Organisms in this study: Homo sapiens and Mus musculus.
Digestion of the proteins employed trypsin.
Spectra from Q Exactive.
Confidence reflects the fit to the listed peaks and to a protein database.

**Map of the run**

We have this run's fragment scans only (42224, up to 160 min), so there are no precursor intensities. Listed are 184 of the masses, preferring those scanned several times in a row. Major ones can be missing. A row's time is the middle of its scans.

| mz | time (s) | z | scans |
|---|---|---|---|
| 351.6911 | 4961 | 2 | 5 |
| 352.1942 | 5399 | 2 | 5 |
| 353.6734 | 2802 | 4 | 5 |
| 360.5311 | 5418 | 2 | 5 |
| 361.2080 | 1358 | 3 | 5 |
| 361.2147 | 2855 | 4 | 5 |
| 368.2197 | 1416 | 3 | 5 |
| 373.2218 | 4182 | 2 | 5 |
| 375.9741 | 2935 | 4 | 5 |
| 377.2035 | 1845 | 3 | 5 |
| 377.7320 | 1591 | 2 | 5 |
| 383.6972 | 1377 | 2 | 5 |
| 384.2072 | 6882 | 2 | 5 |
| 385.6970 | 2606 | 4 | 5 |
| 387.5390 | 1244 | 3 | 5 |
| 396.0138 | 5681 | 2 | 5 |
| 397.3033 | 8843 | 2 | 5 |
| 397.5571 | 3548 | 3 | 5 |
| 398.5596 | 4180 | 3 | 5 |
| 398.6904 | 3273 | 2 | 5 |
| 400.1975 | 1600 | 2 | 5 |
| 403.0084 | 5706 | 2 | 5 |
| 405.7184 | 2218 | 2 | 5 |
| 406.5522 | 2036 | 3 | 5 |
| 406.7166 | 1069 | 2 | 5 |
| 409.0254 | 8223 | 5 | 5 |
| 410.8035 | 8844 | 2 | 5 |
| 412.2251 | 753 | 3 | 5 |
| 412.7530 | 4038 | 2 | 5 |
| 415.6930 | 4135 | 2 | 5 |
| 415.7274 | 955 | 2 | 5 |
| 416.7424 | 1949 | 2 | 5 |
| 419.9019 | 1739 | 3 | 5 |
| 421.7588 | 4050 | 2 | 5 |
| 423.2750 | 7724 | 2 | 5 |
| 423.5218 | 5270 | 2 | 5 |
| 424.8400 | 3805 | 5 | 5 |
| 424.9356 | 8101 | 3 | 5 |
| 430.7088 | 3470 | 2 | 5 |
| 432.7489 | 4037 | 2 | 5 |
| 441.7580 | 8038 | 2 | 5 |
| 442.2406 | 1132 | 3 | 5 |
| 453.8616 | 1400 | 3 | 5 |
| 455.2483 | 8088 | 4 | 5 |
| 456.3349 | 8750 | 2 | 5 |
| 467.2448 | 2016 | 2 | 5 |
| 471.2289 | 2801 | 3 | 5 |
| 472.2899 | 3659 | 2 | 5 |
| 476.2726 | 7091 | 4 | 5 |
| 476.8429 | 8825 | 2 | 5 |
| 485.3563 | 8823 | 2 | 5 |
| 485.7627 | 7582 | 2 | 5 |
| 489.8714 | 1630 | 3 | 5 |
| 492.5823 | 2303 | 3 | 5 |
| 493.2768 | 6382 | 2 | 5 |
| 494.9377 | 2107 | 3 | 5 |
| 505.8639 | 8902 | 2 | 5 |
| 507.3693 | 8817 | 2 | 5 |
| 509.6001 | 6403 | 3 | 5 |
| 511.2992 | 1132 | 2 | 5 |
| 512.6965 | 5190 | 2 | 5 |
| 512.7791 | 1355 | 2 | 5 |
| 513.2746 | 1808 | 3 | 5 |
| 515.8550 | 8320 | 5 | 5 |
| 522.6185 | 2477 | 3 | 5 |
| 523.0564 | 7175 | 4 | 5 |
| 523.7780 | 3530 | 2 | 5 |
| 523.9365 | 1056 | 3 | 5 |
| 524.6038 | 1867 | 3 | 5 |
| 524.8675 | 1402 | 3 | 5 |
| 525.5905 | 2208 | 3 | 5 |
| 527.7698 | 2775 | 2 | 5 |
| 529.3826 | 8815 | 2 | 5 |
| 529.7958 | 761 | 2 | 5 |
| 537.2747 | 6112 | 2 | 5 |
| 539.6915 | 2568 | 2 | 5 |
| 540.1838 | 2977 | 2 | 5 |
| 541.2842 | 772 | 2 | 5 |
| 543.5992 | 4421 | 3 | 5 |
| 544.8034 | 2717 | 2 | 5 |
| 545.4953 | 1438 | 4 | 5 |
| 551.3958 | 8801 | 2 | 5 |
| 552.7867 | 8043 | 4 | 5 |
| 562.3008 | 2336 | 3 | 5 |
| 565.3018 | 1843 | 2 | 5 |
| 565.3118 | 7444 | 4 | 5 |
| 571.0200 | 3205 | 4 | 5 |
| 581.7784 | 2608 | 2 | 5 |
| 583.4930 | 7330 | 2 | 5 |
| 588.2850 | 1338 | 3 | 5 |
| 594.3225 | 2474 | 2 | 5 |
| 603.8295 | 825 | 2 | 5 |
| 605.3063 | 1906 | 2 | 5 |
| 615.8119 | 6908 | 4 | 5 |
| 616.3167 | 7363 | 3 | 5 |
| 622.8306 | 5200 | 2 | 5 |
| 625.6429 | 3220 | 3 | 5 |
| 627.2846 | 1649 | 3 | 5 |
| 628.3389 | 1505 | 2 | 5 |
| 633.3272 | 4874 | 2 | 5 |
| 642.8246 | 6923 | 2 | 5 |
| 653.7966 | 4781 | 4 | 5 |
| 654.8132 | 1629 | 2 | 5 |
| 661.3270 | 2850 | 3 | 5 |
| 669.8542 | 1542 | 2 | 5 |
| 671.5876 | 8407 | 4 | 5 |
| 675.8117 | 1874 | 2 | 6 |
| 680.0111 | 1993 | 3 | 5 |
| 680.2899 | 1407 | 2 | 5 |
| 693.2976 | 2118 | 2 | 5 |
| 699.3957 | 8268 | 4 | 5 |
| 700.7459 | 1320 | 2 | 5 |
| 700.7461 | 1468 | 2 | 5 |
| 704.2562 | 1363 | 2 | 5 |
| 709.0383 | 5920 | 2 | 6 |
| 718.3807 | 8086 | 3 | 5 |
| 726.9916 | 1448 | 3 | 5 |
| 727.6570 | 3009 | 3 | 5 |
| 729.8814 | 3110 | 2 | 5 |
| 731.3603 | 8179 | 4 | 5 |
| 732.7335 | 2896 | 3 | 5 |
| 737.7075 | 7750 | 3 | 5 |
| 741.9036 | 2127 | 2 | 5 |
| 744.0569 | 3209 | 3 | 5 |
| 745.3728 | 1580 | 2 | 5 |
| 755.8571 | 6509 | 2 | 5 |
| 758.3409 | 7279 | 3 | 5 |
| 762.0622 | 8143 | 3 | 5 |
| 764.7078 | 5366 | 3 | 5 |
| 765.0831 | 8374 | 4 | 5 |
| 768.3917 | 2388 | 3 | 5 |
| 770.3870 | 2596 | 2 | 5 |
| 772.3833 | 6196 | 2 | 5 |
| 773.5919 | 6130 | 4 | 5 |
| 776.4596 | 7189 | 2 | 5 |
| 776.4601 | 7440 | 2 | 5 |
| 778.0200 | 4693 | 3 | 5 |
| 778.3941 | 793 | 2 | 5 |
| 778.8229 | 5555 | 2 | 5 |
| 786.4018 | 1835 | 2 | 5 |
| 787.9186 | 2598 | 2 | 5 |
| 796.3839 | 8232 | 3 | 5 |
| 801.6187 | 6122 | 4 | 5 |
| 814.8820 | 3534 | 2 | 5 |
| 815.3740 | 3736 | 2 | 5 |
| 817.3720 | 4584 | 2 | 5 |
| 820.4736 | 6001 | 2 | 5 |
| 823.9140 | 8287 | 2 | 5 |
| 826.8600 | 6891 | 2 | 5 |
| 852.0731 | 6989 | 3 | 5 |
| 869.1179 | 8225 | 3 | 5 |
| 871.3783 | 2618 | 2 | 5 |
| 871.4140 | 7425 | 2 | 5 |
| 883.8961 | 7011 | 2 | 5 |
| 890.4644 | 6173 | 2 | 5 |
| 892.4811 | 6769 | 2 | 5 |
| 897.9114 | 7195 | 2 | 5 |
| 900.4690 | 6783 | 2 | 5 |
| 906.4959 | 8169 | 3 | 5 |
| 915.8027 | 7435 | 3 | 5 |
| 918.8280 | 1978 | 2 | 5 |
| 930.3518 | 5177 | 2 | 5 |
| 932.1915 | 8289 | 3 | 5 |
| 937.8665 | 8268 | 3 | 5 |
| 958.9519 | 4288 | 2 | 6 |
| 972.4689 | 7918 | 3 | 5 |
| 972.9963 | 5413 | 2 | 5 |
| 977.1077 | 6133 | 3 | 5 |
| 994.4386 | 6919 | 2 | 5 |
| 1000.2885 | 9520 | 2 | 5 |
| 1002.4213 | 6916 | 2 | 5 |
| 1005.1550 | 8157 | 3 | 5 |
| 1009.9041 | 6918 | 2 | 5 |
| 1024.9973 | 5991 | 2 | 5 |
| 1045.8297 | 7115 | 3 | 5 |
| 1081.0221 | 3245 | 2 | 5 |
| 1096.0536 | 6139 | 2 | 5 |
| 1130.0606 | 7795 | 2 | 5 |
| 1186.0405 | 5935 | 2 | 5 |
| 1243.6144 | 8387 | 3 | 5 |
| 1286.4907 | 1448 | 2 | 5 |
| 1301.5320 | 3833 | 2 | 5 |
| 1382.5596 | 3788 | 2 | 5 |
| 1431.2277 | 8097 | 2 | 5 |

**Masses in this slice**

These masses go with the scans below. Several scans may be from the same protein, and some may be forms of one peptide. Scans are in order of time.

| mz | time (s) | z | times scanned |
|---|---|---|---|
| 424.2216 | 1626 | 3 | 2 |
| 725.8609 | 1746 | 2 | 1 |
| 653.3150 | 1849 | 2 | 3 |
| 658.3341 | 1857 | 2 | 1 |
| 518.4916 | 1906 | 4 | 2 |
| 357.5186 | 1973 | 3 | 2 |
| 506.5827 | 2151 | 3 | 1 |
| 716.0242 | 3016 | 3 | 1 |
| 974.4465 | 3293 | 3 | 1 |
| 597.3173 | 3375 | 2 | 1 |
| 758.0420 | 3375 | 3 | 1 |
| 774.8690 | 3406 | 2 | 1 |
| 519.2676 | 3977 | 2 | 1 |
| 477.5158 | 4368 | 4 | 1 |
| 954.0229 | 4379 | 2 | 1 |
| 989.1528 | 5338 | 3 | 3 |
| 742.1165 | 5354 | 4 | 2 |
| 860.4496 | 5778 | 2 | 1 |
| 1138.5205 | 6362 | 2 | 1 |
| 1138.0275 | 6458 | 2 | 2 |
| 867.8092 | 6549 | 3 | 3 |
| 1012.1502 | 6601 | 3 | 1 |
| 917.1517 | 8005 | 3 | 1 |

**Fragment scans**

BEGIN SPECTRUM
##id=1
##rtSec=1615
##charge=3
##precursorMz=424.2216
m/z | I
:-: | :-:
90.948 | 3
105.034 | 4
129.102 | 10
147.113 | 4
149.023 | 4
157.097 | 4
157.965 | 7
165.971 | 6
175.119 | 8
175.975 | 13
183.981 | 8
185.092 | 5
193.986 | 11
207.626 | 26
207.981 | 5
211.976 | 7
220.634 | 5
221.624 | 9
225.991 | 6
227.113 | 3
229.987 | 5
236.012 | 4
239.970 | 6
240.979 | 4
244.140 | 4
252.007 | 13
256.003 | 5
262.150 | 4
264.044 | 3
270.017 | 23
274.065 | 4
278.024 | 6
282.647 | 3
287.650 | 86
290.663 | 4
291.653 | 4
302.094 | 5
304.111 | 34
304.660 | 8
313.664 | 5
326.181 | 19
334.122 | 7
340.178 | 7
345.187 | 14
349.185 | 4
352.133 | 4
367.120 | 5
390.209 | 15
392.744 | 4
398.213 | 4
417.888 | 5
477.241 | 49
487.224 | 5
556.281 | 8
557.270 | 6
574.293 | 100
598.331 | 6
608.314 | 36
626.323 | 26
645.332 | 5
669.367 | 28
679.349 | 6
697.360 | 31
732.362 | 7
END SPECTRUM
Peptide candidates:
1) SRTPPSAPSQSR, probability 0.99
Source protein: Serine/arginine repetitive matrix protein 2 (SRRM2, Q9UQ35)
Labelled peaks:
- y1 +R, 175.119
- y2 +S, 262.150
- y3 +Q, 390.209
- y4 +S, 477.241
- y5 +P, 574.293
- y5^2+, 287.650
- y6 +A, 645.332
- y7 +S, 732.362
- b2 +SR, 244.140
- b3 +T, 345.187
- b4^2+ +P, 221.624
- b6 +PS, 626.323
- b6^2+, 313.664
- b7 +A, 697.360
- b7^2+, 349.185
- y5-H2O, 556.281
- y5-NH3, 557.270
- b2-NH3, 227.113
- b6-H2O, 608.314
- b6-H2O^2+, 304.660
- b7-H2O, 679.349
- b7-H2O^2+, 340.178
- a6, 598.331
- a7, 669.367
- int(PS-CO), 157.097
- int(PS), 185.092

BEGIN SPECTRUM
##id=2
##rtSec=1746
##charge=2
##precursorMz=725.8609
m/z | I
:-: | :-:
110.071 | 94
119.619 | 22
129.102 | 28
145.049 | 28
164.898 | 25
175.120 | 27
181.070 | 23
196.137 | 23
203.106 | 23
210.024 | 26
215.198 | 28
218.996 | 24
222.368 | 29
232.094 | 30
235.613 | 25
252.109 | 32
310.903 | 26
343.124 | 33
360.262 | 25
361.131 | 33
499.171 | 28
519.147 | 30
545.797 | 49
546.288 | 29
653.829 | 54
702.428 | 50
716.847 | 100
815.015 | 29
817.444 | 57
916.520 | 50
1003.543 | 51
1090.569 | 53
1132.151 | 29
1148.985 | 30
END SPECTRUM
Peptide candidates:
1) SGSESSVDQKTVAR, probability 0.99
Source protein: Serine/arginine repetitive matrix protein 2 (SRRM2, Q9UQ35)
Labelled peaks:
- y1 +R, 175.120
- y6, 702.428
- y7 +D, 817.444
- y8 +V, 916.520
- y9 +S, 1003.543
- y10 +S, 1090.569
- y10^2+, 545.797
- y12^2+ +SE, 653.829
- b3 +SGS, 232.094
- b4 +E, 361.131
- b4-H2O, 343.124
- precursor-H2O^2+, 716.847

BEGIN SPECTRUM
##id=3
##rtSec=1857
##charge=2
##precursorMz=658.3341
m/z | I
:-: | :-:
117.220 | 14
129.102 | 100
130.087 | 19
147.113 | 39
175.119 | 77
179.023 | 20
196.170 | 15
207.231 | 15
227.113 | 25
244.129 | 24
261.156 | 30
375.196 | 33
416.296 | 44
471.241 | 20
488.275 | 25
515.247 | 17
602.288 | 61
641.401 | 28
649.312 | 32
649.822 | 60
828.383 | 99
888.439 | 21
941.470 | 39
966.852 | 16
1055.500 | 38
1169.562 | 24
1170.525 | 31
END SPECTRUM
Peptide candidates:
1) SRSPSSPELNNK, probability 0.99
Source protein: Serine/arginine repetitive matrix protein 2 (SRRM2, Q9UQ35)
Labelled peaks:
- y1 +K, 147.113
- y2 +N, 261.156
- y3 +N, 375.196
- y4 +L, 488.275
- y8, 888.439
- b5, 515.247
- b6 +S, 602.288
- b8 +PE, 828.383
- b9 +L, 941.470
- b9^2+, 471.241
- b10 +N, 1055.500
- b11 +N, 1169.562
- y1-H2O, 129.102
- y1-NH3, 130.087
- y2-NH3, 244.129
- b2-NH3, 227.113
- precursor-NH3^2+, 649.822

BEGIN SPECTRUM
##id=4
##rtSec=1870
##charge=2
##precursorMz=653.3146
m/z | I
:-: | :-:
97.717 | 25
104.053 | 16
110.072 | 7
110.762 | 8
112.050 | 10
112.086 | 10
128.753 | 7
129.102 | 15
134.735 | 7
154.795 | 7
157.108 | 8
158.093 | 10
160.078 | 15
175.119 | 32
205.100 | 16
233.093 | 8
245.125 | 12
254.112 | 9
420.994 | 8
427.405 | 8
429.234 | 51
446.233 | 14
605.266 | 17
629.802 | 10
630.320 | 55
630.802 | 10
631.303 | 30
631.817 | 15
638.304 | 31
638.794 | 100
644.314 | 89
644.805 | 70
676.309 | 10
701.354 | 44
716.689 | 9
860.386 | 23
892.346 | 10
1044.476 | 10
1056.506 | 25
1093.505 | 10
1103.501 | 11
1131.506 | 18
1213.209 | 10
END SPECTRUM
Peptide candidates:
1) MTSERAPSPSSR, probability 0.99
Source protein: Serine/arginine repetitive matrix protein 2 (SRRM2, Q9UQ35)
Labelled peaks:
- y1 +R, 175.119
- y4 +PSS, 446.233
- y6 +PS, 630.320
- y7 +A, 701.354
- y8^2+ +R, 429.234
- b2 +MT, 233.093
- b5 +SER, 605.266
- b6 +A, 676.309
- b8 +PS, 860.386
- b10 +PS, 1044.476
- b11 +S, 1131.506
- y1-H2O, 157.108
- y1-NH3, 158.093
- y2-NH3, 245.125
- y10-NH3, 1056.506
- a2, 205.100
- precursor-H2O^2+, 644.314
- precursor-NH3^2+, 644.805
- immonium M, 104.053
- immonium R-NH3, 112.086

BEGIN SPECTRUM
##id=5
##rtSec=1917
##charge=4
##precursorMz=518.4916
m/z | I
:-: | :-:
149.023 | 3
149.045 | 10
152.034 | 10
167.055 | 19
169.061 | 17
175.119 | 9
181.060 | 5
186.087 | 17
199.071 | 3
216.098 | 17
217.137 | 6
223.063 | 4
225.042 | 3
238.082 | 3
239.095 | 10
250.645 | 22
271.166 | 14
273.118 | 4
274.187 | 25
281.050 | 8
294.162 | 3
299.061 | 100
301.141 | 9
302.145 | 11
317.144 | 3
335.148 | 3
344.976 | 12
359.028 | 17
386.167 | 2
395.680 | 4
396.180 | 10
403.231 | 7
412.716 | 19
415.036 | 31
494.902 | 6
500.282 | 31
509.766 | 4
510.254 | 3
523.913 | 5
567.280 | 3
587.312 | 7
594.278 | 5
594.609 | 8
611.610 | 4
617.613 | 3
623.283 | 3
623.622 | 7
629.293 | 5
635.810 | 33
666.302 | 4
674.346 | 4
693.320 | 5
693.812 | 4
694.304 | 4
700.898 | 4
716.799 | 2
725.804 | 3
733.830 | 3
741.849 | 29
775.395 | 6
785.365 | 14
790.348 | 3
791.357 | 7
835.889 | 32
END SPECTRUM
Peptide candidates:
1) GQSQTSPDHRSDTSSPEVR, probability 0.99
Source protein: Serine/arginine repetitive matrix protein 2 (SRRM2, Q9UQ35)
Labelled peaks:
- y1 +R, 175.119
- y2 +V, 274.187
- y3 +E, 403.231
- y4 +P, 500.282
- y4^2+, 250.645
- y5 +S, 587.312
- y5^2+, 294.162
- y6 +S, 674.346
- y7 +T, 775.395
- y10^2+ +RSD, 567.280
- y11^2+ +H, 635.810
- y12^2+ +D, 693.320
- y13^2+ +P, 741.849
- y13^3+, 494.902
- y14^2+ +S, 785.365
- y14^3+, 523.913
- y15^2+ +T, 835.889
- y17^3+ +SQ, 629.293
- b2 +GQ, 186.087
- b3 +S, 273.118
- b2-NH3, 169.061
- int(QS), 216.098
- int(SQT), 317.144

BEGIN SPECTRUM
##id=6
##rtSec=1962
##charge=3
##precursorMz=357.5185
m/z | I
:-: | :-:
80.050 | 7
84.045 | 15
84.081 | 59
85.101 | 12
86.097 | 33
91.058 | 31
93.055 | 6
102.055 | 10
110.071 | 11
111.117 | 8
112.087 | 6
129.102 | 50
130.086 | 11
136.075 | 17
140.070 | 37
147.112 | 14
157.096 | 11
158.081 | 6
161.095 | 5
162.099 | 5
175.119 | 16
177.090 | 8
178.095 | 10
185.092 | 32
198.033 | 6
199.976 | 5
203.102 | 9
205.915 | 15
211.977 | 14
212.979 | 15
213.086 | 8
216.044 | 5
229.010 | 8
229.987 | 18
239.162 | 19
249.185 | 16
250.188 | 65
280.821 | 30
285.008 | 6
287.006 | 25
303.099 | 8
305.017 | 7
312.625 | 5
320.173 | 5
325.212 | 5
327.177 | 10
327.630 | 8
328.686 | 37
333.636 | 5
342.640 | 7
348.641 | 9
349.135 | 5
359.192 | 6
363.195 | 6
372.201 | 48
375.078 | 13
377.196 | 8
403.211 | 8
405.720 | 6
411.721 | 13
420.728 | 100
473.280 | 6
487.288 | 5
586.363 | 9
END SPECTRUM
Peptide candidates:
1) ETPSPRPMR, probability 0.90
Source protein: Serine/arginine repetitive matrix protein 2 (SRRM2, Q9UQ35)
Labelled peaks:
- y1 +R, 175.119
- y3 +PM, 403.211
- y5^2+ +PR, 328.686
- y6^2+ +S, 372.201
- y7^2+ +P, 420.728
- y7^3+, 280.821
- y5-NH3^2+, 320.173
- y6-H2O^2+, 363.195
- y7-H2O^2+, 411.721
- b2-H2O, 213.086
- a1, 102.055
- a2, 203.102
- immonium E-H2O, 84.045
- immonium R-NH3, 112.087

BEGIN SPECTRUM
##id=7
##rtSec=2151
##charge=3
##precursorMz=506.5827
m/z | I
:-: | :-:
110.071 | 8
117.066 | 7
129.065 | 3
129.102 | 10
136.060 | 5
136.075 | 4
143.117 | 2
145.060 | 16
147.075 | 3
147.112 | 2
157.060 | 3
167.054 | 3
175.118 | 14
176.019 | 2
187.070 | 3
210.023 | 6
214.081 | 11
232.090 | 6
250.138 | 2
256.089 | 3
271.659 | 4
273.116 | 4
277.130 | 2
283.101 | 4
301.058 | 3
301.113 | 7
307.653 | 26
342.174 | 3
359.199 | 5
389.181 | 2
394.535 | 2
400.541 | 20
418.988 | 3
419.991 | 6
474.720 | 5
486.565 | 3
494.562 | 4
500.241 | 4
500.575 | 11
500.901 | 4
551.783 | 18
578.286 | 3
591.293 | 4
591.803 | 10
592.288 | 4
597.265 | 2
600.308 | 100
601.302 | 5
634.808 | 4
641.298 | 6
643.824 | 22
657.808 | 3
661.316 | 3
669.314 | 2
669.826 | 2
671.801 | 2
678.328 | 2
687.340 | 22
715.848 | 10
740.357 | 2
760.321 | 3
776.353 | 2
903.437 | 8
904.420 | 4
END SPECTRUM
Peptide candidates:
1) SGSSPGLRDGSGTPSR, probability 0.99
Source protein: Serine/arginine repetitive matrix protein 2 (SRRM2, Q9UQ35)
Labelled peaks:
- y1 +R, 175.118
- y3 +PS, 359.199
- y8, 776.353
- y11^2+ +GLR, 551.783
- y12^2+ +P, 600.308
- y13^2+ +S, 643.824
- y14^2+ +S, 687.340
- y15^2+ +G, 715.848
- b2 +SG, 145.060
- b3 +S, 232.090
- y3-NH3, 342.174
- y5-NH3, 500.241
- y5-H2O^2+, 250.138
- y14-H2O^2+, 678.328
- b3-H2O, 214.081
- b4-H2O, 301.113
- a2, 117.066
- precursor-H2O^3+, 500.575
- precursor-NH3^3+, 500.901

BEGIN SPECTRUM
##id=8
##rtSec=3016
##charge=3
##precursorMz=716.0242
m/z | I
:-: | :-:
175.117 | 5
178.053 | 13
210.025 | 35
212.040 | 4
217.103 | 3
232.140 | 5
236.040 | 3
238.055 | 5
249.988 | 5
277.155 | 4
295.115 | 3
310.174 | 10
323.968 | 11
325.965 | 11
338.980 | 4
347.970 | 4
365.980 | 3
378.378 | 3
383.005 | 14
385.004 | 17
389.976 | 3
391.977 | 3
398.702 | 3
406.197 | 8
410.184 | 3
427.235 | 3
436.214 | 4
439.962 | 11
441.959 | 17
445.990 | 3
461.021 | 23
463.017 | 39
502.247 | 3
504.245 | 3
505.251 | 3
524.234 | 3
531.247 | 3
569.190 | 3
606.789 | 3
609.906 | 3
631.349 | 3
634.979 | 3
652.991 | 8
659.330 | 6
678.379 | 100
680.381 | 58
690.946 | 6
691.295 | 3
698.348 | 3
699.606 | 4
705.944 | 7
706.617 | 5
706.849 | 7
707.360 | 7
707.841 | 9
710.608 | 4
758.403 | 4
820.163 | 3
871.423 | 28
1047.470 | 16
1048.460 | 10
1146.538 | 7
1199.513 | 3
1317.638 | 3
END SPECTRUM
Peptide candidates:
1) SRSGSSQELDVKPSASPQER via the M+1 peak, probability 0.50
Source protein: Serine/arginine repetitive matrix protein 2 (SRRM2, Q9UQ35), if the peptide is right
Labelled peaks:
- y1 +R, 175.117
- y8, 871.423
- y8^2+, 436.214
- b8^2+, 410.184
- b10 +LD, 1047.470
- b10^2+, 524.234
- b11 +V, 1146.538

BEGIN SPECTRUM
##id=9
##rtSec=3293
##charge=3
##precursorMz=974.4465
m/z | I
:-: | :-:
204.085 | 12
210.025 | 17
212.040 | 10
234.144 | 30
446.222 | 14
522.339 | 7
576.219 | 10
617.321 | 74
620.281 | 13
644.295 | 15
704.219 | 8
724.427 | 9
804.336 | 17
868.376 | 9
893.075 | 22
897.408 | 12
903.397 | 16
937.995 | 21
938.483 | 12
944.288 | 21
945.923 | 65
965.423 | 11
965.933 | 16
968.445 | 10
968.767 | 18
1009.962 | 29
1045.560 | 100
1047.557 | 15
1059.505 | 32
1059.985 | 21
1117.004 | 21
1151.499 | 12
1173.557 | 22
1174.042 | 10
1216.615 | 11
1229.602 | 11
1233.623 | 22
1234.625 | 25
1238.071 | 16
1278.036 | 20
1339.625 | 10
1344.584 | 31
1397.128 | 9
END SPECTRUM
Peptide candidates:
1) SGSSQELDVKPSASPQERSESDSSPDSK, probability 0.90
Source protein: Serine/arginine repetitive matrix protein 2 (SRRM2, Q9UQ35)
Labelled peaks:
- y2 +SK, 234.144
- y4 +PD, 446.222
- y6 +SS, 620.281
- y17^2+, 897.408
- y18^2+ +P, 945.923
- y19^2+ +K, 1009.962
- y20^2+ +V, 1059.505
- y21^2+ +D, 1117.004
- y22^2+ +L, 1173.557
- y23^2+ +E, 1238.071
- b6, 576.219
- b8 +LD, 804.336
- b9 +V, 903.397
- b26^2+, 1344.584
- precursor-H2O^3+, 968.445
- precursor-NH3^3+, 968.767

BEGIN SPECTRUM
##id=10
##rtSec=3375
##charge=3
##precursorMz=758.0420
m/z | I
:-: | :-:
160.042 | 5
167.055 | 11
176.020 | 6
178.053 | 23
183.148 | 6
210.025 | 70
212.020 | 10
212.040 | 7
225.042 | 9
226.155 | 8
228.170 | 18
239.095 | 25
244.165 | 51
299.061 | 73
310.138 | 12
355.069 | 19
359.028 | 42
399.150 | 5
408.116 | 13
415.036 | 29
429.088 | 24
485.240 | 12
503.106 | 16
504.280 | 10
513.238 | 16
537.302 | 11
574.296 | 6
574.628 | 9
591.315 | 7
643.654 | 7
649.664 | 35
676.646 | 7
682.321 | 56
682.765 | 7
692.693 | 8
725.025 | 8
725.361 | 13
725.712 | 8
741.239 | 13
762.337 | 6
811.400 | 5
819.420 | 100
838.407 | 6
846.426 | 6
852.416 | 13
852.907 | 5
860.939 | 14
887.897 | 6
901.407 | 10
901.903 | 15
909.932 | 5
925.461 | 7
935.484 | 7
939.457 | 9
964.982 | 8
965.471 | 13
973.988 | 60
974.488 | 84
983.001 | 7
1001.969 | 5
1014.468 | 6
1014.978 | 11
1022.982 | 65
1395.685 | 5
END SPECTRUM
Peptide candidates:
1) VKPET(ph)PPRQSHSGSISPYPK, probability 0.90
Source protein: Serine/arginine repetitive matrix protein 2 (SRRM2, Q9UQ35)
Labelled peaks:
- y2 +PK, 244.165
- y4 +PY, 504.280
- y5 +S, 591.315
- y9, 935.484
- y15^2+, 819.420
- y16^2+ +T(ph), 909.932
- y18^2+ +PE, 1022.982
- y18^3+, 682.321
- b2 +VK, 228.170
- b18^2+, 1014.978
- y2-H2O, 226.155
- y16-H3PO4^2+, 860.939
- y16-NH3^2+, 901.407
- y17-H3PO4^2+, 925.461
- y18-H3PO4^2+, 973.988
- y18-NH3^2+, 1014.468
- b5-H3PO4, 537.302
- int(PET(ph)), 408.116
- y16-NH3^2+ isotope, 901.903
- y18-H3PO4^2+ isotope, 974.488

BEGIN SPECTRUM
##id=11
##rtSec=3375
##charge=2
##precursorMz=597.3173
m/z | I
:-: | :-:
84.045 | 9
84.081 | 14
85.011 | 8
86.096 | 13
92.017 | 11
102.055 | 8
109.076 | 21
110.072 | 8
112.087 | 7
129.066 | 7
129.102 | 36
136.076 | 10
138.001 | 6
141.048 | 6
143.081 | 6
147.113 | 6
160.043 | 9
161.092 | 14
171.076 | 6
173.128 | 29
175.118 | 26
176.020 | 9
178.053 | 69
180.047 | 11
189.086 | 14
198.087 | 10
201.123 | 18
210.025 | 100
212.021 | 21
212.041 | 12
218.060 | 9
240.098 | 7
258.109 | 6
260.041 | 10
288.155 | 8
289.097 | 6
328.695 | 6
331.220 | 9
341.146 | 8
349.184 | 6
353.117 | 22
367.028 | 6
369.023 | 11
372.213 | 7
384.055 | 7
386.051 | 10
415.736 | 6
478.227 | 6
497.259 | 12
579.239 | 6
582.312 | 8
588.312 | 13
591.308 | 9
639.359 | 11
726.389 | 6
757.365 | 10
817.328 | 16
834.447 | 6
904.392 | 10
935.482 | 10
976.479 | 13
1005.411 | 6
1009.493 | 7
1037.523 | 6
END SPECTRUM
Peptide candidates:
1) SLSYSPVERR, probability 0.99
Source protein: Serine/arginine repetitive matrix protein 2 (SRRM2, Q9UQ35)
Labelled peaks:
- y1 +R, 175.118
- y2 +R, 331.220
- y5^2+ +PVE, 328.695
- y6^2+ +S, 372.213
- y8^2+ +SY, 497.259
- b2 +SL, 201.123
- b3 +S, 288.155
- y5-NH3, 639.359
- y6-NH3, 726.389
- y8-NH3, 976.479
- a2, 173.128
- precursor-H2O^2+, 588.312
- immonium E-H2O, 84.045
- immonium L/I, 86.096
- immonium E, 102.055
- immonium R-NH3, 112.087
- immonium Y, 136.076

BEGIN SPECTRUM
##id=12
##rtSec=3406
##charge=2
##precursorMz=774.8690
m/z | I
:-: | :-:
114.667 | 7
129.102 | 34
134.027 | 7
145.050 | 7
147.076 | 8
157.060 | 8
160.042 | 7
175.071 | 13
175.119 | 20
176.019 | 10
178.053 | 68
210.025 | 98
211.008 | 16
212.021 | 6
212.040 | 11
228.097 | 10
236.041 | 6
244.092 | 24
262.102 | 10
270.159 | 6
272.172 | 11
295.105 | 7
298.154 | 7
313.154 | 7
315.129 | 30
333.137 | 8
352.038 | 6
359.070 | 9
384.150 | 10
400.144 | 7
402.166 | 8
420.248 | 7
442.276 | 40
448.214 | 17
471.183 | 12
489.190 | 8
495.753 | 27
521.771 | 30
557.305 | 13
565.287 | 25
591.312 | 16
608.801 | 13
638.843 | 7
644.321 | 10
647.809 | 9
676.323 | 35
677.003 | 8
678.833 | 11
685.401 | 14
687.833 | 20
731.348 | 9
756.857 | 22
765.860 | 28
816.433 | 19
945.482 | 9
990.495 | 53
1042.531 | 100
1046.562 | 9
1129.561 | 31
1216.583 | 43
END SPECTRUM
Peptide candidates:
1) SSSASSPEMKDGLPR, probability 0.99
Source protein: Serine/arginine repetitive matrix protein 2 (SRRM2, Q9UQ35)
Labelled peaks:
- y1 +R, 175.119
- y2 +P, 272.172
- y4 +GL, 442.276
- y5 +D, 557.305
- y6 +K, 685.401
- y7 +M, 816.433
- y8 +E, 945.482
- y9 +P, 1042.531
- y9^2+, 521.771
- y10 +S, 1129.561
- y10^2+, 565.287
- y11 +S, 1216.583
- y11^2+, 608.801
- y12^2+ +A, 644.321
- y13^2+ +S, 687.833
- y14^2+ +S, 731.348
- b2 +SS, 175.071
- b3 +S, 262.102
- b4 +A, 333.137
- y13-H2O^2+, 678.833
- b2-H2O, 157.060
- b3-H2O, 244.092
- b4-H2O, 315.129
- b5-H2O, 402.166
- b6-H2O, 489.190
- a2, 147.076
- precursor-H2O^2+, 765.860

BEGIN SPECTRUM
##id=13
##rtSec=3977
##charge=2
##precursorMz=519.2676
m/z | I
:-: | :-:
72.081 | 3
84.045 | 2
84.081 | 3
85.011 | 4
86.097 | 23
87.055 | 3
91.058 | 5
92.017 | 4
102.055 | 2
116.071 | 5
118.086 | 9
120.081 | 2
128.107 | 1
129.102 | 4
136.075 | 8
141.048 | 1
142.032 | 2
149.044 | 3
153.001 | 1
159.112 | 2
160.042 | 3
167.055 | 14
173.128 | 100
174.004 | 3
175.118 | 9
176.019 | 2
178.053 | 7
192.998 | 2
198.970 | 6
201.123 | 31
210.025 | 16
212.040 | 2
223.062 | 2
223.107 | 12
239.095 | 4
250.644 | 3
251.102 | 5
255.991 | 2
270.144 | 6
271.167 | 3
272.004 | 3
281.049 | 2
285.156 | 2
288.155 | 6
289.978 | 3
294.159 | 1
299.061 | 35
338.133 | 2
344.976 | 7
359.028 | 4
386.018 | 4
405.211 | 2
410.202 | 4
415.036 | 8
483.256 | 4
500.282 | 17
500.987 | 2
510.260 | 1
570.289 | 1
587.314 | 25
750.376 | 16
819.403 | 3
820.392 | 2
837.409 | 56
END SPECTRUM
Against scan 11, this peptide measures about 156.10 Da lighter. The peaks in common include scan 11's b2, b3 and y1. Shifted by that mass, divided by the ion's charge: scan 11's y5^2+ to 250.644 (y4^2+ here), y6^2+ to 294.159 (y5^2+ here).
Peptide candidates:
1) SLSYSPVER, probability 0.99
Source protein: Serine/arginine repetitive matrix protein 2 (SRRM2, Q9UQ35)
Labelled peaks:
- y1 +R, 175.118
- y4 +PVE, 500.282
- y4^2+, 250.644
- y5 +S, 587.314
- y5^2+, 294.159
- y6 +Y, 750.376
- y7 +S, 837.409
- b2 +SL, 201.123
- b3 +S, 288.155
- y4-NH3, 483.256
- y5-NH3, 570.289
- y5-H2O^2+, 285.156
- y7-H2O, 819.403
- y7-H2O^2+, 410.202
- b3-H2O, 270.144
- a2, 173.128
- precursor-H2O^2+, 510.260
- int(SY-CO), 223.107
- int(SY), 251.102
- int(SYS), 338.133
- immonium V, 72.081
- immonium E-H2O, 84.045
- immonium L/I, 86.097
- immonium E, 102.055
- immonium Y, 136.075

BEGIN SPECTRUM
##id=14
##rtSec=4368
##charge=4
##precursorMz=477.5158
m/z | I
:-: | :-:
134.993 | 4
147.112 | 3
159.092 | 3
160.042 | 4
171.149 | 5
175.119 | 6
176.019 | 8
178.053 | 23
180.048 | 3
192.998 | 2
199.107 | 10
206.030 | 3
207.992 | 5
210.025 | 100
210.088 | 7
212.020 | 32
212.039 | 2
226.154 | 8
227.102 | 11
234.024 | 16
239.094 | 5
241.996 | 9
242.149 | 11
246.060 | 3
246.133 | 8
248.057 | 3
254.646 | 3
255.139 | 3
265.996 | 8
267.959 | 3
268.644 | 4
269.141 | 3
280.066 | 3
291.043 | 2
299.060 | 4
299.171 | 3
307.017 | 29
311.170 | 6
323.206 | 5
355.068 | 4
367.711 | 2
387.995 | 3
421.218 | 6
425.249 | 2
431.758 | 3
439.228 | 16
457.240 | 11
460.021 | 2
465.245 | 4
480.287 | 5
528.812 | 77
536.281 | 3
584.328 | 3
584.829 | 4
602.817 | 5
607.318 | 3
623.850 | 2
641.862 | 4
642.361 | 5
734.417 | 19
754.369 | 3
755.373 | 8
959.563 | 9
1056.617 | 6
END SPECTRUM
Peptide candidates:
1) EAKQPAPEPPKPYSLVR, probability 0.90
Source protein: Serine/arginine repetitive matrix protein 2 (SRRM2, Q9UQ35)
Labelled peaks:
- y1 +R, 175.119
- y6, 734.417
- y6^2+, 367.711
- y7^2+ +K, 431.758
- y8 +P, 959.563
- y8^2+, 480.287
- y9 +P, 1056.617
- y9^2+, 528.812
- y11^2+ +PE, 641.862
- b4, 457.240
- y10-H2O^2+, 584.328
- b3-H2O, 311.170
- b4-H2O, 439.228
- b5-H2O, 536.281
- b5-H2O^2+, 268.644
- b6-H2O, 607.318
- int(PPK), 323.206
- int(AKQP), 425.249
- y10-H2O^2+ isotope, 584.829
- y11^2+ isotope, 642.361

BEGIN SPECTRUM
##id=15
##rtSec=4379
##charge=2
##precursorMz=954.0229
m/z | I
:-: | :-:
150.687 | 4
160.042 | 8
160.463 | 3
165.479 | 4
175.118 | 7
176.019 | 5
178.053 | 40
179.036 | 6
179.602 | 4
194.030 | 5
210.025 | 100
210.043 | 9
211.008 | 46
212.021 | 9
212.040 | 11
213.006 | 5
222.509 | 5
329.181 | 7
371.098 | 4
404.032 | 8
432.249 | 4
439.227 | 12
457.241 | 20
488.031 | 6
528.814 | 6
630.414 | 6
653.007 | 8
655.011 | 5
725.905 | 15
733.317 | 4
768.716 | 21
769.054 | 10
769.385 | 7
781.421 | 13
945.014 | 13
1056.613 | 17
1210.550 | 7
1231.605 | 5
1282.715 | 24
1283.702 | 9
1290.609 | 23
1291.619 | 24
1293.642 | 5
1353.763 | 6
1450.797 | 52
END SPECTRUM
The same neutral mass as scan 14, at another charge and at about the same time. Shared peaks include scan 14's b4, y1, y9 and y9^2+.
Peptide candidates:
1) EAKQPAPEPPKPYSLVR, probability 0.90
Source protein: Serine/arginine repetitive matrix protein 2 (SRRM2, Q9UQ35)
Labelled peaks:
- y1 +R, 175.118
- y9, 1056.613
- y9^2+, 528.814
- y11 +PE, 1282.715
- y12 +A, 1353.763
- y13 +P, 1450.797
- y13^2+, 725.905
- b3 +EAK, 329.181
- b4 +Q, 457.241
- y14-NH3^2+, 781.421
- b4-H2O, 439.227
- precursor-H2O^2+, 945.014

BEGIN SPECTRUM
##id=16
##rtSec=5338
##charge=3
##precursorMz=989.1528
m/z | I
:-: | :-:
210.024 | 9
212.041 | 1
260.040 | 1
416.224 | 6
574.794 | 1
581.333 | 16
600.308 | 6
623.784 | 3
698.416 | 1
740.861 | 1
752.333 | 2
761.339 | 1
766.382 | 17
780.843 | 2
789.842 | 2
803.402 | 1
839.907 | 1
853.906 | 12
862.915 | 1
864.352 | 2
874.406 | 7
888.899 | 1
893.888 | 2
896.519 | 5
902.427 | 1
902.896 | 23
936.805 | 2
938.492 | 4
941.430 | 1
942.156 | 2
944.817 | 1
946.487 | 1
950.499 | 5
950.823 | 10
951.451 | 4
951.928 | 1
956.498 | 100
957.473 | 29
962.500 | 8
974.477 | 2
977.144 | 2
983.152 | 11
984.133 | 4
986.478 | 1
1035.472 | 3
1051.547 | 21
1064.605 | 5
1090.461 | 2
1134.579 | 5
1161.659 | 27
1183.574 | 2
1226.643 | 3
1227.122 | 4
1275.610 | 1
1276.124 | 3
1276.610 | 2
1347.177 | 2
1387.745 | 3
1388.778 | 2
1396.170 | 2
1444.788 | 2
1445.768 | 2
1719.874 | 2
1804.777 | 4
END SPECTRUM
Peptide candidates:
1) SATRPSPS(ph)PERSSTGPEPPAPTPLLAER, probability 0.90
Source protein: Serine/arginine repetitive matrix protein 2 (SRRM2, Q9UQ35)
Labelled peaks:
- y6, 698.416
- y8 +PT, 896.519
- y10 +PA, 1064.605
- y11 +P, 1161.659
- y11^2+, 581.333
- y13 +PE, 1387.745
- y14 +G, 1444.788
- y17 +SST, 1719.874
- y18^2+ +R, 938.492
- y20^2+ +PE, 1051.547
- y22^2+ +PS(ph), 1183.574
- y24^2+ +PS, 1275.610
- b4, 416.224
- b6 +PS, 600.308
- b8 +PS(ph), 864.352
- b10 +PE, 1090.461
- b11^2+ +R, 623.784
- b14^2+ +SST, 761.339
- b15^2+ +G, 789.842
- b17 +PE, 1804.777
- b17^2+, 902.896
- b20^2+ +PPA, 1035.472
- b27^2+, 1396.170
- y22-H3PO4^2+, 1134.579
- y24-H3PO4^2+, 1226.643
- b8-H3PO4, 766.382
- b11-H3PO4^2+, 574.794
- b14-H2O^2+, 752.333
- b15-H3PO4^2+, 740.861
- b15-H2O^2+, 780.843
- b17-H3PO4^2+, 853.906
- b17-H2O^2+, 893.888
- b18-H3PO4^2+, 902.427
- b20-H3PO4^2+, 986.478
- b27-H3PO4^2+, 1347.177
- precursor-H3PO4^3+, 956.498
- precursor-H2O^3+, 983.152

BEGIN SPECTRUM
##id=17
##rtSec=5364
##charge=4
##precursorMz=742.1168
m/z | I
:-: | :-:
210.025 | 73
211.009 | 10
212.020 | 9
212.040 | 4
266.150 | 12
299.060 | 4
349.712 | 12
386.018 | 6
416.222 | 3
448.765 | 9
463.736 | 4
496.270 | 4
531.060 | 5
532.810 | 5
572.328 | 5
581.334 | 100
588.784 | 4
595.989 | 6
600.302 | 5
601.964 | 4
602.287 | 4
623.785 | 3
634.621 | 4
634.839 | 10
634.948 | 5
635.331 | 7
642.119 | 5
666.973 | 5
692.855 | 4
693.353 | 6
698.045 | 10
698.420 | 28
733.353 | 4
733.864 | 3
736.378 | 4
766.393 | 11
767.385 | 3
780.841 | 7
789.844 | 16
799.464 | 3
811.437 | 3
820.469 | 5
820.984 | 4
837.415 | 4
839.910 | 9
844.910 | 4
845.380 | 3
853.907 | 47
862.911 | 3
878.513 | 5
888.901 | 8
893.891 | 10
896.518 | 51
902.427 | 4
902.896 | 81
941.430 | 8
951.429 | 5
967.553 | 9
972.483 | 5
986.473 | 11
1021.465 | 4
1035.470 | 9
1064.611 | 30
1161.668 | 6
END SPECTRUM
Same neutral mass as scan 16, in a different charge state and at about the same time. Shared peaks include scan 16's b15^2+, b17^2+, b20^2+, y6, y8, y10, y11 and y11^2+.
Peptide candidates:
1) SATRPSPS(ph)PERSSTGPEPPAPTPLLAER, probability 0.65
2) SATRPS(ph)PSPERSSTGPEPPAPTPLLAER, probability 0.15
Same sequence; the site is what is uncertain.
Source protein: Serine/arginine repetitive matrix protein 2 (SRRM2, Q9UQ35), if the peptide is right
Labelled peaks (first sequence):
- y6, 698.420
- y6^2+, 349.712
- y7 +T, 799.464
- y8 +P, 896.518
- y8^2+, 448.765
- y9 +A, 967.553
- y10 +P, 1064.611
- y10^2+, 532.810
- y11 +P, 1161.668
- y11^2+, 581.334
- b4, 416.222
- b6 +PS, 600.302
- b11^2+, 623.785
- b15^2+, 789.844
- b17^2+ +PE, 902.896
- b18^2+ +P, 951.429
- b18^3+, 634.621
- b19^3+ +P, 666.973
- b20^2+ +A, 1035.470
- y8-H2O, 878.513
- y11-H2O^2+, 572.328
- b8-H3PO4, 766.393
- b15-H2O^2+, 780.841
- b17-H3PO4^2+, 853.907
- b17-H2O^2+, 893.891
- b18-H3PO4^2+, 902.427
- b20-H3PO4^2+, 986.473
- int(PPA), 266.150

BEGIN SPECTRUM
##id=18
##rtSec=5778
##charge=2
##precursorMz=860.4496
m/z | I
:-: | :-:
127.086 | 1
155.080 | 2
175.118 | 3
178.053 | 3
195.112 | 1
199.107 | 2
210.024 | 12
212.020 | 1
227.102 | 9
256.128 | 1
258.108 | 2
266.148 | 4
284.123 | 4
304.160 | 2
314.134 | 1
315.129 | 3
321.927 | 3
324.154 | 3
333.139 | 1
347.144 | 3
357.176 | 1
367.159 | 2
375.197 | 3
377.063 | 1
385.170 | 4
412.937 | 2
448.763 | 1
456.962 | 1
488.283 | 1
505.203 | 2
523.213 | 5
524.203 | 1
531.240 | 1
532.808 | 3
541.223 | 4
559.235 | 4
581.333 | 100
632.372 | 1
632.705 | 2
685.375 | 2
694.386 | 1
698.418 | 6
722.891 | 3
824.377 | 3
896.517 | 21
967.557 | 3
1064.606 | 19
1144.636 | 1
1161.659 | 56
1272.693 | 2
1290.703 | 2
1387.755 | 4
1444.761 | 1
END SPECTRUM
Relative to scan 16, the neutral mass is about 1245.55 Da lighter. Recurring here: scan 16's y6, y8, y10, y11, y11^2+ and y13. Moved by the same mass: that scan's b17 to 559.235 (b6 here).
Peptide candidates:
1) SSTGPEPPAPTPLLAER, probability 0.99
Source protein: Serine/arginine repetitive matrix protein 2 (SRRM2, Q9UQ35)
Labelled peaks:
- y1 +R, 175.118
- y2 +E, 304.160
- y3 +A, 375.197
- y4 +L, 488.283
- y6 +PL, 698.418
- y8 +PT, 896.517
- y8^2+, 448.763
- y9 +A, 967.557
- y10 +P, 1064.606
- y10^2+, 532.808
- y11 +P, 1161.659
- y11^2+, 581.333
- y12 +E, 1290.703
- y13 +P, 1387.755
- y13^2+, 694.386
- y14^2+ +G, 722.891
- b4, 333.139
- b6 +PE, 559.235
- b9 +PPA, 824.377
- y11-NH3, 1144.636
- y12-H2O, 1272.693
- y13-H2O^2+, 685.375
- b3-H2O, 258.108
- b4-H2O, 315.129
- b6-H2O, 541.223
- a6, 531.240
- int(GP-CO), 127.086
- int(GP), 155.080
- int(PP), 195.112
- int(PT), 199.107
- int(PE), 227.102
- int(TGP), 256.128
- int(PPA), 266.148
- int(GPE), 284.123
- int(PEP), 324.154
- int(TGPE), 385.170

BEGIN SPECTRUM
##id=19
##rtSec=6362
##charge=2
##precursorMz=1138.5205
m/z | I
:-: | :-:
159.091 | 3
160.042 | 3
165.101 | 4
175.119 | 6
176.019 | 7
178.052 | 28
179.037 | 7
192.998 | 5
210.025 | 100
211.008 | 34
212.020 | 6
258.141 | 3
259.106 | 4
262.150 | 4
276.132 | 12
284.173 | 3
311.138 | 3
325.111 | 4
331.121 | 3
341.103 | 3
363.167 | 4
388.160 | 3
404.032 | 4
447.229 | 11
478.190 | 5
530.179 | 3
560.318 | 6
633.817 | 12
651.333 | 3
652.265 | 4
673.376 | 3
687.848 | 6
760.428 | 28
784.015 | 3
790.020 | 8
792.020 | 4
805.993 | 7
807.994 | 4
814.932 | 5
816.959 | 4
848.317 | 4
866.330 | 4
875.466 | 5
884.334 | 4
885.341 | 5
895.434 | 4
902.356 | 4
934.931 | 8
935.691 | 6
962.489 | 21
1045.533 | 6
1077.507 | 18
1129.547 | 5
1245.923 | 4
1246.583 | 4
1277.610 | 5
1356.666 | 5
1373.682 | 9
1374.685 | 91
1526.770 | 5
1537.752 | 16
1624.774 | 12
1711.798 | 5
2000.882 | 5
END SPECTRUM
Peptide candidates:
1) FQSDSSSYPTVDSN(deam)SLLGQSR, probability 0.99
Source protein: Serine/arginine repetitive matrix protein 2 (SRRM2, Q9UQ35)
Labelled peaks:
- y1 +R, 175.119
- y2 +S, 262.150
- y4 +GQ, 447.229
- y5 +L, 560.318
- y7 +SL, 760.428
- y8 +N(deam), 875.466
- y9 +S, 962.489
- y10 +D, 1077.507
- y12 +TV, 1277.610
- y13 +P, 1374.685
- y13^2+, 687.848
- y14 +Y, 1537.752
- y15 +S, 1624.774
- y16 +S, 1711.798
- y19 +SDS, 2000.882
- b2 +FQ, 276.132
- b3 +S, 363.167
- b4 +D, 478.190
- b6 +SS, 652.265
- b8 +SY, 902.356
- y13-H2O, 1356.666
- b2-NH3, 259.106
- b8-H2O, 884.334
- b8-NH3, 885.341
- int(QSD), 331.121

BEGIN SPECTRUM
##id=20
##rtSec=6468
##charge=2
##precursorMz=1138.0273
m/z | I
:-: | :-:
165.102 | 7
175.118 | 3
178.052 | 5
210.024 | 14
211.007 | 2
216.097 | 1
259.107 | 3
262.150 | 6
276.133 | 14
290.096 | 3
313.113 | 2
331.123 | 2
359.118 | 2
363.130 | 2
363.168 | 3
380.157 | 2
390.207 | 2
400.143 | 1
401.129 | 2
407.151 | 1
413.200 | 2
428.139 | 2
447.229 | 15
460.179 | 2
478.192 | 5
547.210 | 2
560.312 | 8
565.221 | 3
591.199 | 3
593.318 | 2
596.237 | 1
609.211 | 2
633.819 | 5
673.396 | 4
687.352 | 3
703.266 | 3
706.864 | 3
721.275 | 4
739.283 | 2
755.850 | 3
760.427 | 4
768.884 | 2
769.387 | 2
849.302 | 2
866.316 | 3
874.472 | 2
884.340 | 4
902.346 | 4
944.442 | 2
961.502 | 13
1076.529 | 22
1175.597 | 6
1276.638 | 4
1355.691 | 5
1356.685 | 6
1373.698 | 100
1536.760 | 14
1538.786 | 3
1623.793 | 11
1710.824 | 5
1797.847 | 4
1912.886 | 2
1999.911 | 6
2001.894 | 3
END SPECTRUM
Relative to scan 19, this peptide measures about 0.99 Da lighter. The peaks in common include that scan's b3, b4, b8, y1, y2, y4, y5 and y7. Moved by the same mass: that scan's y8 to 874.472, y9 to 961.502, y10 to 1076.529, y12 to 1276.638, y13 to 1373.698.
Peptide candidates:
1) FQSDSSSYPTVDSNSLLGQSR, probability 0.99
Source protein: Serine/arginine repetitive matrix protein 2 (SRRM2, Q9UQ35)
Labelled peaks:
- y1 +R, 175.118
- y2 +S, 262.150
- y3 +Q, 390.207
- y4 +G, 447.229
- y5 +L, 560.312
- y6 +L, 673.396
- y7 +S, 760.427
- y8 +N, 874.472
- y9 +S, 961.502
- y10 +D, 1076.529
- y11 +V, 1175.597
- y12 +T, 1276.638
- y13 +P, 1373.698
- y13^2+, 687.352
- y14 +Y, 1536.760
- y14^2+, 768.884
- y15 +S, 1623.793
- y16 +S, 1710.824
- y17 +S, 1797.847
- y18 +D, 1912.886
- y19 +S, 1999.911
- b2 +FQ, 276.133
- b3 +S, 363.168
- b4 +D, 478.192
- b5 +S, 565.221
- b7 +SS, 739.283
- b8 +Y, 902.346
- y13-H2O, 1355.691
- b2-NH3, 259.107
- b4-H2O, 460.179
- b5-H2O, 547.210
- b7-H2O, 721.275
- b8-H2O, 884.340
- int(QS), 216.097
- int(SDS), 290.096
- int(QSD-H2O), 313.113
- int(QSD), 331.123
- int(PTVD), 413.200
- y14^2+ isotope, 769.387
- y13-H2O isotope, 1356.685

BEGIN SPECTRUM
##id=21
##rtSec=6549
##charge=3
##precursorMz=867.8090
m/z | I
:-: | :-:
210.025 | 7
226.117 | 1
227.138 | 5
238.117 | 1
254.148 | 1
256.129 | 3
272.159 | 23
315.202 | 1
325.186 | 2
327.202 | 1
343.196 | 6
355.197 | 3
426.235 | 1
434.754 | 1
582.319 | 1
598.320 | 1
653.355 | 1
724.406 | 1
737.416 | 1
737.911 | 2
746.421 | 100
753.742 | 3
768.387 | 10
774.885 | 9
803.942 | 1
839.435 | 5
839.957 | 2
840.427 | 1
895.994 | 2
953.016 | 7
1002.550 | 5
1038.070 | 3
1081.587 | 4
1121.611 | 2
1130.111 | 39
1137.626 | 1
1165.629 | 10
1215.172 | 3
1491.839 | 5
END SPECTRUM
Peptide candidates:
1) TAVAPSAVNLADPRTPTAPAVNLAGAR, probability 0.90
Source protein: Serine/arginine repetitive matrix protein 2 (SRRM2, Q9UQ35)
Labelled peaks:
- y9^2+, 434.754
- y12 +PTA, 1137.626
- y15 +PRT, 1491.839
- y15^2+, 746.421
- y16^2+ +D, 803.942
- y18^2+ +LA, 895.994
- y19^2+ +N, 953.016
- y20^2+ +V, 1002.550
- y21^2+ +A, 1038.070
- y22^2+ +S, 1081.587
- y23^2+ +P, 1130.111
- y24^2+ +A, 1165.629
- y25^2+ +V, 1215.172
- b3 +TAV, 272.159
- b4 +A, 343.196
- b7 +PSA, 598.320
- y9-NH3^2+, 426.235
- y15-H2O^2+, 737.416
- y15-NH3^2+, 737.911
- b3-H2O, 254.148
- b4-H2O, 325.186
- a4, 315.202
- int(APS-H2O), 238.117
- int(APS), 256.129
- int(VNL), 327.202
- int(VAPS), 355.197
- int(PSAVNL), 582.319

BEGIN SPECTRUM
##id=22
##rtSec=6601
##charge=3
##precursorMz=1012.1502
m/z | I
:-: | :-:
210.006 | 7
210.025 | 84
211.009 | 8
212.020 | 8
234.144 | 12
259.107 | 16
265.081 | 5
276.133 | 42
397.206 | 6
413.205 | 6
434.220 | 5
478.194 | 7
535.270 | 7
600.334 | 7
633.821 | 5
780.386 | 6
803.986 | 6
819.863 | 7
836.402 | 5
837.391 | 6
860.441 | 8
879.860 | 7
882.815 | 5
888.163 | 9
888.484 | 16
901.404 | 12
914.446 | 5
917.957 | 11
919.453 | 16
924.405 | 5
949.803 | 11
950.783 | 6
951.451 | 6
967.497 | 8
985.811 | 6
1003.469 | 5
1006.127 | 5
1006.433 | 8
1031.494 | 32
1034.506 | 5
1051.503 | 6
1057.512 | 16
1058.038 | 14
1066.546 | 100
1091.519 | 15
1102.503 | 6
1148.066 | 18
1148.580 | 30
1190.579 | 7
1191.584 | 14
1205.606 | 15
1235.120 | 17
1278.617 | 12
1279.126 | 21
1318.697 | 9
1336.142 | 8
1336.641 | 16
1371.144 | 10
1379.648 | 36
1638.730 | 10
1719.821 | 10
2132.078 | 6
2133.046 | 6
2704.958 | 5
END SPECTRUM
Peptide candidates:
1) FQSDSSSYPTVDSNSLLGQSRLETAESK via the M+1 peak, probability 0.99
Source protein: Serine/arginine repetitive matrix protein 2 (SRRM2, Q9UQ35)
Labelled peaks:
- y2 +SK, 234.144
- y4 +AE, 434.220
- y5 +T, 535.270
- y10, 1148.580
- y11 +G, 1205.606
- y12 +L, 1318.697
- y16^2+, 860.441
- y17^2+ +D, 917.957
- y18^2+ +V, 967.497
- y20 +PT, 2132.078
- y20^2+, 1066.546
- y21^2+ +Y, 1148.066
- y22^2+ +S, 1191.584
- y23^2+ +S, 1235.120
- y24^2+ +S, 1278.617
- y26^2+ +SD, 1379.648
- b2 +FQ, 276.133
- b4 +SD, 478.194
- b25^2+, 1336.142
- y20-NH3^2+, 1058.038
- y26-NH3^2+, 1371.144
- b2-NH3, 259.107
- precursor-NH3^3+, 1006.127
- int(PTVD), 413.205
- y24^2+ isotope, 1279.126
- b25^2+ isotope, 1336.641

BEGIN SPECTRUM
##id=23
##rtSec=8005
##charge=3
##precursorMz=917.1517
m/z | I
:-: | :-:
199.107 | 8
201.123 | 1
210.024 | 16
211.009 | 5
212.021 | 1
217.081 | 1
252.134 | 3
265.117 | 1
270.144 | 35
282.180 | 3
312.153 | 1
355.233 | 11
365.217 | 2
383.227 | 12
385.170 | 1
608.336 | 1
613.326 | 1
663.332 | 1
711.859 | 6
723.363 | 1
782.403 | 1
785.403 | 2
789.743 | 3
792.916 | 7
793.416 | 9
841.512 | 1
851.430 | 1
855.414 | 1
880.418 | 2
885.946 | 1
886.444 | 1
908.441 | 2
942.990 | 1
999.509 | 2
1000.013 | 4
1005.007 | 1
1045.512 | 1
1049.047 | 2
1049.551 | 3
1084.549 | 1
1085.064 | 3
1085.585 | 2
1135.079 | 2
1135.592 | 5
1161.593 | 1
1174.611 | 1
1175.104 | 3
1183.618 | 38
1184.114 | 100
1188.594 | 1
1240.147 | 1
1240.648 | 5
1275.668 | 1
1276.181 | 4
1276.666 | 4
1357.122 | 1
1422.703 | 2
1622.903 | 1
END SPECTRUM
Peptide candidates:
1) TPAIPTAVNLADSRTPAAAAAMN(deam)LASPR, probability 0.35
Source protein: Serine/arginine repetitive matrix protein 2 (SRRM2, Q9UQ35), if the peptide is right
Labelled peaks:
- y16^2+, 793.416
- y18^2+ +AD, 886.444
- y19^2+ +L, 942.990
- y20^2+ +N, 1000.013
- y21^2+ +V, 1049.551
- y22^2+ +A, 1085.064
- y23^2+ +T, 1135.592
- y24^2+ +P, 1184.114
- y25^2+ +I, 1240.648
- y26^2+ +A, 1276.181
- b2 +TP, 199.107
- b3 +A, 270.144
- b4 +I, 383.227
- y14-NH3^2+, 663.332
- y24-H2O^2+, 1175.104
- b3-H2O, 252.134
- b4-H2O, 365.217

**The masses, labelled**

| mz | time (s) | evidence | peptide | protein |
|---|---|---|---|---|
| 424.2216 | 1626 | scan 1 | SRTPPSAPSQSR | SRRM2 |
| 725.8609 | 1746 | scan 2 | SGSESSVDQKTVAR | SRRM2 |
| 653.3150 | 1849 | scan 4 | MTSERAPSPSSR | SRRM2 |
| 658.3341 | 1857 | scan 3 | SRSPSSPELNNK | SRRM2 |
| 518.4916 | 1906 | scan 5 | GQSQTSPDHRSDTSSPEVR | SRRM2 |
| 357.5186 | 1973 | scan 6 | ETPSPRPMR | SRRM2 |
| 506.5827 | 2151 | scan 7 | SGSSPGLRDGSGTPSR | SRRM2 |
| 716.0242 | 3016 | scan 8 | SRSGSSQELDVKPSASPQER via the M+1 peak (only a guess) | SRRM2, if the peptide is right |
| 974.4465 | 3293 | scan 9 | SGSSQELDVKPSASPQERSESDSSPDSK | SRRM2 |
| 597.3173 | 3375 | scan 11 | SLSYSPVERR | SRRM2 |
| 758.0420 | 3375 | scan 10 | VKPET(ph)PPRQSHSGSISPYPK | SRRM2 |
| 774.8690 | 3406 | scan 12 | SSSASSPEMKDGLPR | SRRM2 |
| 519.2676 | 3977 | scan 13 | SLSYSPVER | SRRM2 |
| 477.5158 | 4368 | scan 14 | EAKQPAPEPPKPYSLVR | SRRM2 |
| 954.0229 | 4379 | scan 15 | EAKQPAPEPPKPYSLVR | SRRM2 |
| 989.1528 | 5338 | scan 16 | SATRPSPS(ph)PERSSTGPEPPAPTPLLAER | SRRM2 |
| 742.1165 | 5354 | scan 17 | SATRPSPS(ph)PERSSTGPEPPAPTPLLAER (uncertain) | SRRM2, if the peptide is right |
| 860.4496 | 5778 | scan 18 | SSTGPEPPAPTPLLAER | SRRM2 |
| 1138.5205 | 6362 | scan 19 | FQSDSSSYPTVDSN(deam)SLLGQSR | SRRM2 |
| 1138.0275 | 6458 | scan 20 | FQSDSSSYPTVDSNSLLGQSR | SRRM2 |
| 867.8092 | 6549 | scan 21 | TAVAPSAVNLADPRTPTAPAVNLAGAR | SRRM2 |
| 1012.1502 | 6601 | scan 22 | FQSDSSSYPTVDSNSLLGQSRLETAESK via the M+1 peak | SRRM2 |
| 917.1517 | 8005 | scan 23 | TPAIPTAVNLADSRTPAAAAAMN(deam)LASPR (only a guess) | SRRM2, if the peptide is right |

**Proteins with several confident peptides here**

- Scans 1, 2, 3, 4, 5, 6, 7, 9, 10, 11, 12, 13, 14, 15, 16, 18, 19, 20, 21 and 22: 18 peptides of Serine/arginine repetitive matrix protein 2 (SRRM2, Q9UQ35). These scans cover residues 159-175, 346-373, 979-998, 1059-1077, 1138-1165, 1419-1433, 1441-1456, 1497-1508, 1517-1530, 1539-1566, 2275-2301, 2407-2430, 2690-2699 and 2737-2745 of its 2752 residues. Scans 8, 17 and 23 may belong here too.